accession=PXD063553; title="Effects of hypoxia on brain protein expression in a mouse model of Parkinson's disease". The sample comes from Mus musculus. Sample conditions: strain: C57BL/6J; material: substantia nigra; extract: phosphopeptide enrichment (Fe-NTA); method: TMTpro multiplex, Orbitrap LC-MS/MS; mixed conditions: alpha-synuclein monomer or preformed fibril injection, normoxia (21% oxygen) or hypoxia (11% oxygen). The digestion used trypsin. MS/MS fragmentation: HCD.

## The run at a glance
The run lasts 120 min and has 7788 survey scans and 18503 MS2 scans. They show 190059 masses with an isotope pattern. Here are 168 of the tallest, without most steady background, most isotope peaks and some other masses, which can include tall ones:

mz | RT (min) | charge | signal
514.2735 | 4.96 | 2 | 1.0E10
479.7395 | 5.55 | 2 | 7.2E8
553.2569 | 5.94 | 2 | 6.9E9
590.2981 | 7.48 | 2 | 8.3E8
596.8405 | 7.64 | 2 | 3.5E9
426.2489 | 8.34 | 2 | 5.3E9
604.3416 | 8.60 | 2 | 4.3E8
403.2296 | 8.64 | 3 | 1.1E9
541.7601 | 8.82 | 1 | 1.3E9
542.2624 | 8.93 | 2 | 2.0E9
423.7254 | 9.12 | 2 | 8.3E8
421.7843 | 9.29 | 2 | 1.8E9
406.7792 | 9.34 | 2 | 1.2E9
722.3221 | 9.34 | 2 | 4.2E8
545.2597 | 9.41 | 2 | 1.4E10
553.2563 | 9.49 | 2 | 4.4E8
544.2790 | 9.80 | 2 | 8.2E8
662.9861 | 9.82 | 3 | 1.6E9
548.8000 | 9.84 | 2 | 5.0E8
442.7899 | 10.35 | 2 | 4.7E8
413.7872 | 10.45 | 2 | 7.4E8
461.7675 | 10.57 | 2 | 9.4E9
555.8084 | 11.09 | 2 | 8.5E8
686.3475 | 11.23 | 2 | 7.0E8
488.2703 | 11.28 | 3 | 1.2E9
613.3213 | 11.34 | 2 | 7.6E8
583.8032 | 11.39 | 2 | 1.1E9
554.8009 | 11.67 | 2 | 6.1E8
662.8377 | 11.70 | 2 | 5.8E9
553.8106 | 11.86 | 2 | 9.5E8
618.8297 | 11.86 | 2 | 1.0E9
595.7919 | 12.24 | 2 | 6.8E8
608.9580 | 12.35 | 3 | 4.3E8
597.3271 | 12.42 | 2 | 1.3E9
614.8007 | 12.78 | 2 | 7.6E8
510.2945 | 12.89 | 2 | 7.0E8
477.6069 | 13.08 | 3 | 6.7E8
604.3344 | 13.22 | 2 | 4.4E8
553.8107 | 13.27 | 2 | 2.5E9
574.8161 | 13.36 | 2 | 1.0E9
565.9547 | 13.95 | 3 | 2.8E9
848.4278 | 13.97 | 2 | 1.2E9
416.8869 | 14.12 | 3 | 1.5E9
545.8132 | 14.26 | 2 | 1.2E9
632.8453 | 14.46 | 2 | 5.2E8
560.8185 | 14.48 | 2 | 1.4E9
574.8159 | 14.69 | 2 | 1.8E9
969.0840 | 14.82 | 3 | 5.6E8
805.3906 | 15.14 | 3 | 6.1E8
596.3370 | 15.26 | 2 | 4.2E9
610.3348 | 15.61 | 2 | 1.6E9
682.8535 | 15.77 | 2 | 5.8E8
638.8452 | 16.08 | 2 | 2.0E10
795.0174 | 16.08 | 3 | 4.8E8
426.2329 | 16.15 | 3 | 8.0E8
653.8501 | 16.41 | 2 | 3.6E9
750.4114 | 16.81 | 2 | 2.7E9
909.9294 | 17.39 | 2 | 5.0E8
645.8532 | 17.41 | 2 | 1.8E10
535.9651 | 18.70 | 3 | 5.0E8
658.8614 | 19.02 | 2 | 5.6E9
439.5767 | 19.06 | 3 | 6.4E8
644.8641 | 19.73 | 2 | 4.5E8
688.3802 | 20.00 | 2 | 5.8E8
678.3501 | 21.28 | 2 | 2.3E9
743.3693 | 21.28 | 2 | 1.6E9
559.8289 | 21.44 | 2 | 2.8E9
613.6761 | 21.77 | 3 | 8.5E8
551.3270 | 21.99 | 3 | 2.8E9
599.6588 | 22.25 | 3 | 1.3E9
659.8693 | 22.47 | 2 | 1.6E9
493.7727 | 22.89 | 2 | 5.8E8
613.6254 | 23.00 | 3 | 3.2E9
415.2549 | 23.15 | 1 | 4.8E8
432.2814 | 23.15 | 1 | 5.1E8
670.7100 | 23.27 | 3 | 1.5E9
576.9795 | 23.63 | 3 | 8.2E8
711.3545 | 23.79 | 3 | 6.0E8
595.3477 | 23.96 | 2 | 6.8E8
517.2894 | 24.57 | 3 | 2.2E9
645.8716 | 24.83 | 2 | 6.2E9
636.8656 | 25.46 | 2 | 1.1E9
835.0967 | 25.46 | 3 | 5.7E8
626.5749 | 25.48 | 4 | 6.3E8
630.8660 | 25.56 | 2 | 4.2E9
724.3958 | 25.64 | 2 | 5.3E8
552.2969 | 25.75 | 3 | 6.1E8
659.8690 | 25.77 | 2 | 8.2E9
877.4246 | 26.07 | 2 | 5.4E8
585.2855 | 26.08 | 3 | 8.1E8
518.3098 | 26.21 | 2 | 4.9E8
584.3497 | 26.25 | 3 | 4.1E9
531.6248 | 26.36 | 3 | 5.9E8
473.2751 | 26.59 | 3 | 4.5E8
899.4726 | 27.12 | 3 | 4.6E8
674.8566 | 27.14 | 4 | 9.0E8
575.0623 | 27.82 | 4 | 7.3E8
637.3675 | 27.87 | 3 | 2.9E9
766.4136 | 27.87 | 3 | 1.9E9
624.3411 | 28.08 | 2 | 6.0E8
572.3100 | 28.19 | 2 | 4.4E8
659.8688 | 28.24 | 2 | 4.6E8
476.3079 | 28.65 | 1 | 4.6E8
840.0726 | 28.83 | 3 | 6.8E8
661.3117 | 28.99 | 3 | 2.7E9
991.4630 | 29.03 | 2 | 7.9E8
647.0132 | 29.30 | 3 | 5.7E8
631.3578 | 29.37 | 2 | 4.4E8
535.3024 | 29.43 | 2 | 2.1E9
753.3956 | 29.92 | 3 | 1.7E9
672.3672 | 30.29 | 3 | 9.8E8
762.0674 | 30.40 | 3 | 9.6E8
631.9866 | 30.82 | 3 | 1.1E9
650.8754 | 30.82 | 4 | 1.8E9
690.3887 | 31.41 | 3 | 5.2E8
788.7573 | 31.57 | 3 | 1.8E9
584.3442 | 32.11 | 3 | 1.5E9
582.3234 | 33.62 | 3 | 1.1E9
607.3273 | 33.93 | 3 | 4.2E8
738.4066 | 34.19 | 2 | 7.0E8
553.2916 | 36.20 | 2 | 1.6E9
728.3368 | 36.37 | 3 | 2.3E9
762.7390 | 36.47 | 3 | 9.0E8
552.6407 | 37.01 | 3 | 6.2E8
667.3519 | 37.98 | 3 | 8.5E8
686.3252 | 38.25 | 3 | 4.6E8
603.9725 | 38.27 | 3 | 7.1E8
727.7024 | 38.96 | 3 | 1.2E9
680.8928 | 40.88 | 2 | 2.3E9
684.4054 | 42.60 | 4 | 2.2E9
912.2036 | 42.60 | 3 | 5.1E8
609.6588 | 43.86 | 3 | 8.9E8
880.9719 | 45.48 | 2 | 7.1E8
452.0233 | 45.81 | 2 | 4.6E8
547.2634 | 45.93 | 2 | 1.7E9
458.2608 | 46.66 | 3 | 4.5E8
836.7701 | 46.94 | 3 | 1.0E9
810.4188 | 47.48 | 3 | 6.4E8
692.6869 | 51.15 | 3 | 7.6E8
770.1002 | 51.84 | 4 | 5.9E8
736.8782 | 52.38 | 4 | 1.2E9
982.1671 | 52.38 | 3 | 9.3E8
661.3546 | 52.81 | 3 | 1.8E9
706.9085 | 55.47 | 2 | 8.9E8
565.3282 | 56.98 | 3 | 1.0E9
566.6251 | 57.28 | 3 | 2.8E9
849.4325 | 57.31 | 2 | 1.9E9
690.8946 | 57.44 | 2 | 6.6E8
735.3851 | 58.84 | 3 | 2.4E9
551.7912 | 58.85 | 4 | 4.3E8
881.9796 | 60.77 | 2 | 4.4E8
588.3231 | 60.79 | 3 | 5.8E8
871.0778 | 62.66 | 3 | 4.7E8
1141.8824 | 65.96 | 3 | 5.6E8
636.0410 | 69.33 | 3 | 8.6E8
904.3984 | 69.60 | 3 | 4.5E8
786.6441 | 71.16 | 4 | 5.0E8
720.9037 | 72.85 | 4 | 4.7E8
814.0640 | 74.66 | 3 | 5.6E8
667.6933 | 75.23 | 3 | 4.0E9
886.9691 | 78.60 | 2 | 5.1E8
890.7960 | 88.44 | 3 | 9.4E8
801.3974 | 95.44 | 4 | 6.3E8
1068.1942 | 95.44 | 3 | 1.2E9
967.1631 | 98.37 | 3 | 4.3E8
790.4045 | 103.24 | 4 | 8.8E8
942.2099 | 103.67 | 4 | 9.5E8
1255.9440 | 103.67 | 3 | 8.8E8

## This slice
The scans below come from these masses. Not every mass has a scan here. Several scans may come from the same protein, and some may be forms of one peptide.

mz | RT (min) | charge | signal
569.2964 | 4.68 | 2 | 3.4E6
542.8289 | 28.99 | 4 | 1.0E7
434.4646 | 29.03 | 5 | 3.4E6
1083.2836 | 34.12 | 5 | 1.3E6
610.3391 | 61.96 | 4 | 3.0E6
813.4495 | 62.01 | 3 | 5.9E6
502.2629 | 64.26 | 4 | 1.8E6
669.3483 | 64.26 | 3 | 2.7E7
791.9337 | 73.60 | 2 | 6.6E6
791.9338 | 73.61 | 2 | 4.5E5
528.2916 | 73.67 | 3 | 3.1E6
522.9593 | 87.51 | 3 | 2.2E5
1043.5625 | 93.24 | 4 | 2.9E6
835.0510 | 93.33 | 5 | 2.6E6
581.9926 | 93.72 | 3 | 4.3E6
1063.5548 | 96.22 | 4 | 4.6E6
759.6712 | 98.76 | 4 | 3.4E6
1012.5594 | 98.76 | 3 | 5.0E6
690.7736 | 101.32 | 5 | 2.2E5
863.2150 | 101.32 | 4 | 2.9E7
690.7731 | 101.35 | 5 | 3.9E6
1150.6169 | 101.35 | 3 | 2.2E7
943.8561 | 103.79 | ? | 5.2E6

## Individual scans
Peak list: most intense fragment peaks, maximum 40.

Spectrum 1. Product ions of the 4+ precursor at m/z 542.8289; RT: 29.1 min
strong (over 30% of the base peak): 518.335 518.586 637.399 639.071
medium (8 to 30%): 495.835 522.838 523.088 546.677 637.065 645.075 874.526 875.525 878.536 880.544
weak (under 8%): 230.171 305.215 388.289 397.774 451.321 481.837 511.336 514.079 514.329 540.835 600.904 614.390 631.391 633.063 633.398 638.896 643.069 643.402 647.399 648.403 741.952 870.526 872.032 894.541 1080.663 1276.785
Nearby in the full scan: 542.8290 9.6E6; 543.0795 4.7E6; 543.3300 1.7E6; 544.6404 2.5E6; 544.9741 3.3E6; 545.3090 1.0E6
Marked peaks: {"intact tag": 305.215, "b2++": 397.774, "y1": 451.321, "b4++": 495.835, "precursor-H3PO4++++": 518.335, "precursor-H3PO4++++ isotope": 518.586, "y7-H3PO4++": 540.835, "b6++": 600.904, "y9-H3PO4++": 638.896, "y5-H3PO4": 870.526, "y7-H3PO4": 1080.663, "y9-H3PO4": 1276.785}
Interpretation: [TMTpro]-GK[TMTpro]PVPIHGS[Phospho]RK[TMTpro]
How sure: very likely, 90%

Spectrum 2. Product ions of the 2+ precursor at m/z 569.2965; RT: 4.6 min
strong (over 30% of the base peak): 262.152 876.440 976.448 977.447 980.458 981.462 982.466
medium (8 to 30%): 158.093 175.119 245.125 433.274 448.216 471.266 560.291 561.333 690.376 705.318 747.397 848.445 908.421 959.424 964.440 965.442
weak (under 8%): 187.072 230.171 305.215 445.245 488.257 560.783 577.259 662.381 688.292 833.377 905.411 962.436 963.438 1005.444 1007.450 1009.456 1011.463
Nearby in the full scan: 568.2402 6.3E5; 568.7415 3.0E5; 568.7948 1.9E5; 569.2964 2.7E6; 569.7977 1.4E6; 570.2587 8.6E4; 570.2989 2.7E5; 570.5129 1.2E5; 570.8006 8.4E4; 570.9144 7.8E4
Marked peaks: {"y1-NH3": 158.093, "y1": 175.119, "y2-NH3": 245.125, "y2": 262.152, "intact tag": 305.215, "b1": 433.274, "y4": 448.216, "precursor-H2O++": 560.291, "precursor-NH3++": 560.783, "b2": 561.333, "y5": 577.259, "a3": 662.381, "y6-NH3": 688.292, "b3": 690.376, "y6": 705.318, "b4": 747.397, "a5": 848.445, "b5": 876.440}
Interpretation: [TMTpro]-QQEGESR
How sure: near certain, 99%

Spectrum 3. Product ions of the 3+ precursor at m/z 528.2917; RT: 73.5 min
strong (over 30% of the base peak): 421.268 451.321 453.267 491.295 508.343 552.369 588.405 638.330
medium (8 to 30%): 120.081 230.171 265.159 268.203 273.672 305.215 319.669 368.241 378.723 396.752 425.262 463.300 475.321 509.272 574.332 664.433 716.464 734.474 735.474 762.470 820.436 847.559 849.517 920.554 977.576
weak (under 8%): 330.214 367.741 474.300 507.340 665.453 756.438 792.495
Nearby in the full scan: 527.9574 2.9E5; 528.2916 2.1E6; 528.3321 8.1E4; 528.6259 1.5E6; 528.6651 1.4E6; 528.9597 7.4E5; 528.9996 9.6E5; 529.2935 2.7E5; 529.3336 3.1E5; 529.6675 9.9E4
Marked peaks: {"intact tag": 305.215, "y4-H3PO4++": 367.741, "y1": 451.321, "a1": 463.300, "b1": 491.295, "y2": 552.369, "b2-CH4SO": 574.332, "b2": 638.330, "y3": 665.453, "y4-H3PO4": 734.474, "b4-H3PO4": 820.436, "y5-H3PO4": 847.559}
Interpretation: [TMTpro]-WM[Oxidation]LS[Phospho]LTK[TMTpro]
How sure: near certain, 99%

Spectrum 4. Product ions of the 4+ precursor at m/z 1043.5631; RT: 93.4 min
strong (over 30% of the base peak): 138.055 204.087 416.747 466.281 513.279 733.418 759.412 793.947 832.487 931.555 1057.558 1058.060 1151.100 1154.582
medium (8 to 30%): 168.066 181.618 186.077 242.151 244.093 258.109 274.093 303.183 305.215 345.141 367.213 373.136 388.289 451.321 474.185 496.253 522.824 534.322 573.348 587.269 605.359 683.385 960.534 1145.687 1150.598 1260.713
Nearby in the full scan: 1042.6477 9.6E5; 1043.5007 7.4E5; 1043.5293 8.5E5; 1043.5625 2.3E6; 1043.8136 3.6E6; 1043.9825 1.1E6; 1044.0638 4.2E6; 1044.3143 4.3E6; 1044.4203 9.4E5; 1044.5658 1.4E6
Marked peaks: {"internal-LQ": 242.151, "internal-DQ": 244.093, "internal-QE": 258.109, "intact tag": 305.215, "internal-TDQ": 345.141, "internal-DQE": 373.136, "internal-TDQE": 474.185, "y5-NH3": 496.253, "y5": 513.279, "b3": 534.322, "b4": 605.359, "y7": 683.385, "b5": 733.418, "y13++": 793.947, "b6": 832.487, "b7": 931.555, "internal-PSDLDK[TMTpro]": 960.534, "y18++": 1057.558, "y18++ isotope": 1058.060, "b9": 1145.687, "y19++": 1150.598, "y19++ isotope": 1151.100, "y12": 1154.582, "b10": 1260.713}
Interpretation: [TMTpro]-TAGAQVVLTDQELQLWPSDLDK[TMTpro]PSASEGLPPGSR
How sure: very likely, 90%

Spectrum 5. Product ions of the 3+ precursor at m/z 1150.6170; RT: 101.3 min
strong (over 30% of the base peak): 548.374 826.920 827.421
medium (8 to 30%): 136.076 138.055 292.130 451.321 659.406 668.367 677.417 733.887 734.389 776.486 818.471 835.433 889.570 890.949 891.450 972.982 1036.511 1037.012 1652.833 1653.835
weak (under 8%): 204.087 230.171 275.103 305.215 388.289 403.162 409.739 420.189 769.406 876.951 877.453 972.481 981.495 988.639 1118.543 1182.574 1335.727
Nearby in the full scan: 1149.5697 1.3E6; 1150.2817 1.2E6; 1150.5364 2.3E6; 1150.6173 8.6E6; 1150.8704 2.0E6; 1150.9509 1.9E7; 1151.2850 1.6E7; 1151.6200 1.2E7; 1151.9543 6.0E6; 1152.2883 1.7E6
Marked peaks: {"immonium Y": 136.076, "internal-QY": 292.130, "intact tag": 305.215, "b4++": 409.739, "internal-QYQ": 420.189, "y1": 451.321, "y2": 548.374, "y3-H2O": 659.406, "b8++": 668.367, "y3": 677.417, "b9++": 733.887, "b9++ isotope": 734.389, "b10++": 769.406, "y4": 776.486, "b4": 818.471, "b11++": 826.920, "b11++ isotope": 827.421, "y5": 889.570, "b12++": 890.949, "b12++ isotope": 891.450, "b13++": 972.481, "b13++ isotope": 972.982, "y6": 988.639, "b14++": 1036.511, "b14++ isotope": 1037.012, "b8": 1335.727, "b11": 1652.833, "b11 isotope": 1653.835}
Interpretation: [TMTpro]-ERLDQLFEMADQYQYQVVLVEPK[TMTpro]
How sure: near certain, 99%

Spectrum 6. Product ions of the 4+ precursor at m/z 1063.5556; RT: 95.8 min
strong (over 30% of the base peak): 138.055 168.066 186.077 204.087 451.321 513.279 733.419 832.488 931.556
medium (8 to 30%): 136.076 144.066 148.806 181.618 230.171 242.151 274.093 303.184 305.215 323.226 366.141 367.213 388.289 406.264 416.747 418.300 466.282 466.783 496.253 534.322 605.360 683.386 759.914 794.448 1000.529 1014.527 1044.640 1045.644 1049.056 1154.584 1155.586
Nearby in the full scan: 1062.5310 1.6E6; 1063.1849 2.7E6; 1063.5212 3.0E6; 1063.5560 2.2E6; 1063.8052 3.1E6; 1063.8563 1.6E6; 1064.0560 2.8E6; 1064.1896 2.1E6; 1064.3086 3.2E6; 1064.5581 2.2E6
Against scan 4, the neutral mass is about 79.97 Da heavier. Recurring here: that scan's b3, b4, b5, b6, b7, y5, y7 and y12.
Marked peaks: {"intact tag": 305.215, "b1": 406.264, "y5-NH3": 496.253, "y5": 513.279, "b3": 534.322, "b4": 605.360, "y7": 683.386, "b5": 733.419, "b6": 832.488, "b7": 931.556, "b8": 1044.640, "b8 isotope": 1045.644, "y12": 1154.584, "y12 isotope": 1155.586}
Interpretation: [TMTpro]-TAGAQVVLTDQELQLWPS[Phospho]DLDK[TMTpro]PSASEGLPPGSR
How sure: likely, 75%
Not ruled out: [TMTpro]-TAGAQVVLT[Phospho]DQELQLWPSDLDK[TMTpro]PSASEGLPPGSR (long shot, 5%); [TMTpro]-TAGAQVVLTDQELQLWPSDLDK[TMTpro]PSAS[Phospho]EGLPPGSR (long shot, 5%); other (long shot, 15%)

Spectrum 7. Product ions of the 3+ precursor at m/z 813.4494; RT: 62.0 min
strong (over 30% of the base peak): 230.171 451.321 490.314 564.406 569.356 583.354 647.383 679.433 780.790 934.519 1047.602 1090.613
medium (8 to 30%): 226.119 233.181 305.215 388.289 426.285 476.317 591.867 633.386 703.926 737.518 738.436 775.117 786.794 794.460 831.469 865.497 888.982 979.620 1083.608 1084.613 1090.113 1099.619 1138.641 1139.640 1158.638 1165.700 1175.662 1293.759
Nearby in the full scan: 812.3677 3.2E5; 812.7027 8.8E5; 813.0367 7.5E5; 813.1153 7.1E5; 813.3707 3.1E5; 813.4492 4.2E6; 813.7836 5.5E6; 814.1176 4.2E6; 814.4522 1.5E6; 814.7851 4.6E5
Marked peaks: {"intact tag": 305.215, "b2++": 426.285, "y1": 451.321, "b3++": 490.314, "y2": 564.406, "b4++": 583.354, "b5++": 647.383, "y3": 679.433, "b6++": 703.926, "b1": 737.518, "b7-H3PO4++": 738.436, "precursor-H3PO4+++": 780.790, "y4": 794.460, "b9-H3PO4++": 831.469, "y5": 865.497, "b10-H3PO4++": 888.982, "y6-H3PO4": 934.519, "b3": 979.620, "y7-H3PO4": 1047.602, "b4": 1165.700, "y8-H3PO4": 1175.662, "b5": 1293.759}
Interpretation: [TMTpro]-K[TMTpro]NQWQLS[Phospho]ADDLK[TMTpro]
How sure: near certain, 99%

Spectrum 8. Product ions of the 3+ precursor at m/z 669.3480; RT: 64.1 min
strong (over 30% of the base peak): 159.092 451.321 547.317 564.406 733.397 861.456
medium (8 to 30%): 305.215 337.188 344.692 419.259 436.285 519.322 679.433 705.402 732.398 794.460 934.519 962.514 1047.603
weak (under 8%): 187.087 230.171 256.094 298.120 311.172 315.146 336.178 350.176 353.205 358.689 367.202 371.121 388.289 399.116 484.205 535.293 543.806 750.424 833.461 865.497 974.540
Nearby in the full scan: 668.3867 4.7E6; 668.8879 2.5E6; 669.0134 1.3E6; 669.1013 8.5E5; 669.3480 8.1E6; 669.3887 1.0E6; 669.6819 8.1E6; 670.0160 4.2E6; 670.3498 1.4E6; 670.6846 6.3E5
Relative to scan 7, the neutral mass is about 432.30 Da lighter. Recurring here: that scan's y1, y2, y3, y4 and y5. Shifted by that mass: scan 7's b3 to 547.317 (b2 here), b4 to 733.397 (b3 here), b5 to 861.456 (b4 here).
Marked peaks: {"immonium W": 159.092, "intact tag": 305.215, "internal-QW": 315.146, "b1": 419.259, "y1": 451.321, "a2": 519.322, "b2": 547.317, "y2": 564.406, "y3": 679.433, "a3": 705.402, "b3": 733.397, "y4": 794.460, "a4": 833.461, "b4": 861.456, "y5": 865.497, "y6-H3PO4": 934.519, "b5": 974.540, "y7-H3PO4": 1047.603}
Interpretation: [TMTpro]-NQWQLS[Phospho]ADDLK[TMTpro]
How sure: near certain, 99%

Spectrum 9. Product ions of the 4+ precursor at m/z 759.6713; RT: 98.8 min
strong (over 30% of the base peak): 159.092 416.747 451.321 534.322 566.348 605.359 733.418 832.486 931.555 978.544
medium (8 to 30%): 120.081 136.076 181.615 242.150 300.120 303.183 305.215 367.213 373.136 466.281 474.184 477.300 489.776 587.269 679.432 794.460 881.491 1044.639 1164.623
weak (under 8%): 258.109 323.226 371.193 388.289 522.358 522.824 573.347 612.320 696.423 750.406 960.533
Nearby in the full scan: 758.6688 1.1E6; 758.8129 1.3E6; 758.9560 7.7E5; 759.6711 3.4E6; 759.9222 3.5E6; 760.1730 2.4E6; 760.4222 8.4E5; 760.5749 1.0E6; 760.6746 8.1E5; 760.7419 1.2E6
Relative to scan 4, the neutral mass is about 1135.57 Da lighter. The peaks in common include that scan's b3, b4, b5, b6 and b7. Moved by the same mass, divided by the ion's charge: scan 4's y18++ to 489.776 (y6++ here).
Marked peaks: {"immonium W": 159.092, "internal-LQ": 242.150, "internal-QE": 258.109, "internal-PSD": 300.120, "intact tag": 305.215, "internal-QEL": 371.193, "internal-DQE": 373.136, "y1": 451.321, "internal-TDQE": 474.184, "b2": 477.300, "y6++": 489.776, "b3": 534.322, "y2": 566.348, "b4": 605.359, "y3": 679.432, "b5": 733.418, "y4": 794.460, "b6": 832.486, "y5": 881.491, "b7": 931.555, "y6-H2O": 960.533, "y6": 978.544, "b8": 1044.639, "y7": 1164.623}
Interpretation: [TMTpro]-TAGAQVVLTDQELQLWPSDLDK[TMTpro]
How sure: near certain, 99%

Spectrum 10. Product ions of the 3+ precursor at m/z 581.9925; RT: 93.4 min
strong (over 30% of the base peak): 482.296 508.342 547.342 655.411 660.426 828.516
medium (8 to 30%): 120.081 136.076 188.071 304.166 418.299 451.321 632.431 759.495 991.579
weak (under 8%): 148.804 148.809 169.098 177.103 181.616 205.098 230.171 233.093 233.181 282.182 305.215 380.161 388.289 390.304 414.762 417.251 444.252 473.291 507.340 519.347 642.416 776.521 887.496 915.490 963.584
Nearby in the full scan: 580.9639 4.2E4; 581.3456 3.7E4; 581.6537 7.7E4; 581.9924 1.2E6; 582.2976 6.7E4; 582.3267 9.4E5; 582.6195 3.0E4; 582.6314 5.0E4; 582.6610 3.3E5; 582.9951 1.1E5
Marked peaks: {"immonium F": 120.081, "immonium Y": 136.076, "internal-FG-CO": 177.103, "internal-FG": 205.098, "intact tag": 305.215, "internal-LVS[Phospho]": 380.161, "a1": 390.304, "b1": 418.299, "y5-H3PO4++": 444.252, "y1": 451.321, "y2": 508.342, "a2": 519.347, "b2": 547.342, "a3": 632.431, "b3-H2O": 642.416, "y3": 655.411, "b3": 660.426, "b4": 759.495, "b5-H3PO4": 828.516, "y5-H3PO4": 887.496, "b6-H3PO4": 991.579}
Interpretation: [TMTpro]-LELVS[Phospho]YFGK[TMTpro]
How sure: near certain, 99%

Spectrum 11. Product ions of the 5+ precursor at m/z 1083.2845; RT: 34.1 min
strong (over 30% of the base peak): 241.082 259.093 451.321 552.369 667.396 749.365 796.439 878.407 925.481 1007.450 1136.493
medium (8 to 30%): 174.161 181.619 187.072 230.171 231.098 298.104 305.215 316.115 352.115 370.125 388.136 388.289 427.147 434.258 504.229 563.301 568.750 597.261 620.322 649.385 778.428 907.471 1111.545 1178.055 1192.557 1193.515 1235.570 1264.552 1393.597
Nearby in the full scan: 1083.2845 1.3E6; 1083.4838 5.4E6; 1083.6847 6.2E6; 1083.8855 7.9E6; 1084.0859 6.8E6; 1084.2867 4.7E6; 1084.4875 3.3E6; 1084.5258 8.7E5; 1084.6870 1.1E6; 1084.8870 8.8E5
Marked peaks: no ion series assigned
Interpretation: unassigned

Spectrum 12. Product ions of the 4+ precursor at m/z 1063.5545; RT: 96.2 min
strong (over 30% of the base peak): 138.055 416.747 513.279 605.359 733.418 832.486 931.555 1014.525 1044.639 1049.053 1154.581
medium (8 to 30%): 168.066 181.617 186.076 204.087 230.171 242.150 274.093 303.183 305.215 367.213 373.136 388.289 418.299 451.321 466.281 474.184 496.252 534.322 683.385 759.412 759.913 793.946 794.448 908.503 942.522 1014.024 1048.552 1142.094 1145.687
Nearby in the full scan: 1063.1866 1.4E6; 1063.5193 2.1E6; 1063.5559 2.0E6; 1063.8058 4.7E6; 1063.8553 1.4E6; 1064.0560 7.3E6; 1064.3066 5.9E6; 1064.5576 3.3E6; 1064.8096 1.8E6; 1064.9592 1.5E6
Compared with scan 4, this peptide measures about 79.97 Da heavier. Recurring here: that scan's b5, b6, b7, b9, y5, y7, y12 and y13++.
Marked peaks: {"internal-LQ": 242.150, "intact tag": 305.215, "internal-DQE": 373.136, "internal-TDQE": 474.184, "y5-NH3": 496.252, "y5": 513.279, "b3": 534.322, "b4": 605.359, "y7": 683.385, "b5": 733.418, "y13++": 793.946, "y13++ isotope": 794.448, "b6": 832.486, "b7": 931.555, "b8": 1044.639, "y18-H3PO4++": 1048.552, "y18-H3PO4++ isotope": 1049.053, "b9": 1145.687, "y12": 1154.581}
Interpretation: [TMTpro]-TAGAQVVLTDQELQLWPS[Phospho]DLDK[TMTpro]PSASEGLPPGSR
How sure: very likely, 90%

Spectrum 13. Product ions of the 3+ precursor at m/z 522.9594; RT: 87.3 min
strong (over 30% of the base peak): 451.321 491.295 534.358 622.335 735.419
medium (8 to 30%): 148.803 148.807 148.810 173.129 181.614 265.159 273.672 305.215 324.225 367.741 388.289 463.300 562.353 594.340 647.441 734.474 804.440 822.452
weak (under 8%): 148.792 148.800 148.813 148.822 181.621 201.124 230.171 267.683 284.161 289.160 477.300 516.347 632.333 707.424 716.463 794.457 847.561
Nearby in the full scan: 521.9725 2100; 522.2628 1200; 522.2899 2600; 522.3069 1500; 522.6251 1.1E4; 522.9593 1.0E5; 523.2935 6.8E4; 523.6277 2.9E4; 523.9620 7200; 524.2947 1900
Against scan 3, this peptide measures about 16.00 Da lighter. The peaks in common include that scan's b1 and y1. Moved by the same mass: scan 3's b2 to 622.335.
Marked peaks: {"internal-LS-CO": 173.129, "internal-LS": 201.124, "y2-H3PO4++": 267.683, "intact tag": 305.215, "y3-H3PO4++": 324.225, "y4-H3PO4++": 367.741, "y1": 451.321, "a1": 463.300, "b1": 491.295, "y2-H3PO4": 534.358, "a2": 594.340, "b2": 622.335, "y2": 632.333, "y3-H3PO4": 647.441, "a3": 707.424, "y4-H3PO4": 734.474, "b3": 735.419, "a4": 794.457, "b4-H2O": 804.440, "b4": 822.452, "y5-H3PO4": 847.561}
Interpretation: [TMTpro]-WMLSLT[Phospho]K[TMTpro]
How sure: near certain, 99%

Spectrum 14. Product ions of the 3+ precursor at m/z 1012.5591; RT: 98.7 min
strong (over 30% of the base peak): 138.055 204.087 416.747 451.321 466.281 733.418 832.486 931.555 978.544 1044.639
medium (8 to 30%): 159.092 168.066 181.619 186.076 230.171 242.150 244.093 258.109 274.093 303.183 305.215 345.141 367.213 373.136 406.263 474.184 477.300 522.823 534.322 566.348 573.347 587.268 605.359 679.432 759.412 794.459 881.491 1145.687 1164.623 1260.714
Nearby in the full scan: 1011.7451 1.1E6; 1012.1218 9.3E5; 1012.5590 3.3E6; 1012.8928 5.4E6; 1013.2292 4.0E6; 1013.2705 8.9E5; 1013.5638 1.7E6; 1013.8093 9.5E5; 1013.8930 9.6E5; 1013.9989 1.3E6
Same neutral mass as scan 9, at another charge and at about the same time. Shared peaks include that scan's b8, y1, y2, y3, y4, y5, y6 and y7.
Marked peaks: {"immonium W": 159.092, "internal-LQ": 242.150, "internal-DQ": 244.093, "internal-QE": 258.109, "intact tag": 305.215, "internal-TDQ": 345.141, "internal-DQE": 373.136, "b1": 406.263, "y1": 451.321, "internal-TDQE": 474.184, "b2": 477.300, "b3": 534.322, "y2": 566.348, "b4": 605.359, "y3": 679.432, "b5": 733.418, "y4": 794.459, "b6": 832.486, "y5": 881.491, "b7": 931.555, "y6": 978.544, "b8": 1044.639, "b9": 1145.687, "y7": 1164.623, "b10": 1260.714}
Interpretation: [TMTpro]-TAGAQVVLTDQELQLWPSDLDK[TMTpro]
How sure: near certain, 99%

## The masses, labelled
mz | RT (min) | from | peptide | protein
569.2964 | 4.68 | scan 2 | [TMTpro]-QQEGESR | Ldhb (or a close relative)
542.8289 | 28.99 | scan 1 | [TMTpro]-GK[TMTpro]PVPIHGS[Phospho]RK[TMTpro] | Cnp
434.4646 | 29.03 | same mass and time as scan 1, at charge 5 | [TMTpro]-GK[TMTpro]PVPIHGS[Phospho]RK[TMTpro] | Cnp
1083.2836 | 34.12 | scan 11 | unknown | -
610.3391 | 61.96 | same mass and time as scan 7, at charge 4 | [TMTpro]-K[TMTpro]NQWQLS[Phospho]ADDLK[TMTpro] | Cnp
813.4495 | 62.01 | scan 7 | [TMTpro]-K[TMTpro]NQWQLS[Phospho]ADDLK[TMTpro] | Cnp
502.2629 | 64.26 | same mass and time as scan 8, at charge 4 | [TMTpro]-NQWQLS[Phospho]ADDLK[TMTpro] | Cnp
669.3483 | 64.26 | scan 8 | [TMTpro]-NQWQLS[Phospho]ADDLK[TMTpro] | Cnp
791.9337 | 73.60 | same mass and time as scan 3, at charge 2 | [TMTpro]-WM[Oxidation]LS[Phospho]LTK[TMTpro] | Cnp
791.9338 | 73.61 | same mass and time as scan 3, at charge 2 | [TMTpro]-WM[Oxidation]LS[Phospho]LTK[TMTpro] | Cnp
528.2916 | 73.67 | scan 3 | [TMTpro]-WM[Oxidation]LS[Phospho]LTK[TMTpro] | Cnp
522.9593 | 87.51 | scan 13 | [TMTpro]-WMLSLT[Phospho]K[TMTpro] | Cnp
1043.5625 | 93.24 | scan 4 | [TMTpro]-TAGAQVVLTDQELQLWPSDLDK[TMTpro]PSASEGLPPGSR | Cnp
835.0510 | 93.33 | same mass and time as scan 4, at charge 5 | [TMTpro]-TAGAQVVLTDQELQLWPSDLDK[TMTpro]PSASEGLPPGSR | Cnp
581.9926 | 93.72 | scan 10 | [TMTpro]-LELVS[Phospho]YFGK[TMTpro] | Cnp
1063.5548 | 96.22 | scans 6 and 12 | [TMTpro]-TAGAQVVLTDQELQLWPS[Phospho]DLDK[TMTpro]PSASEGLPPGSR | Cnp
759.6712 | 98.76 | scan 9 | [TMTpro]-TAGAQVVLTDQELQLWPSDLDK[TMTpro] | Cnp
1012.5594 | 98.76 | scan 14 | [TMTpro]-TAGAQVVLTDQELQLWPSDLDK[TMTpro] | Cnp
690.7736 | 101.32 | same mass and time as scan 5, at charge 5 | [TMTpro]-ERLDQLFEMADQYQYQVVLVEPK[TMTpro] | Cnp
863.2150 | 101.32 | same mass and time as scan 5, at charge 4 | [TMTpro]-ERLDQLFEMADQYQYQVVLVEPK[TMTpro] | Cnp
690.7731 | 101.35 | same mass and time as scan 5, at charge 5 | [TMTpro]-ERLDQLFEMADQYQYQVVLVEPK[TMTpro] | Cnp
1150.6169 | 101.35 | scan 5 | [TMTpro]-ERLDQLFEMADQYQYQVVLVEPK[TMTpro] | Cnp
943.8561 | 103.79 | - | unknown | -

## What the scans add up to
- Scans 1, 3, 4, 5, 6, 7, 8, 9, 10, 12, 13 and 14: 8 peptides of 2',3'-cyclic-nucleotide 3'-phosphodiesterase (Cnp, P16330). These scans cover residues 128-150, 163-174, 235-243, 294-327, 379-385 and 400-410 of its 420 residues.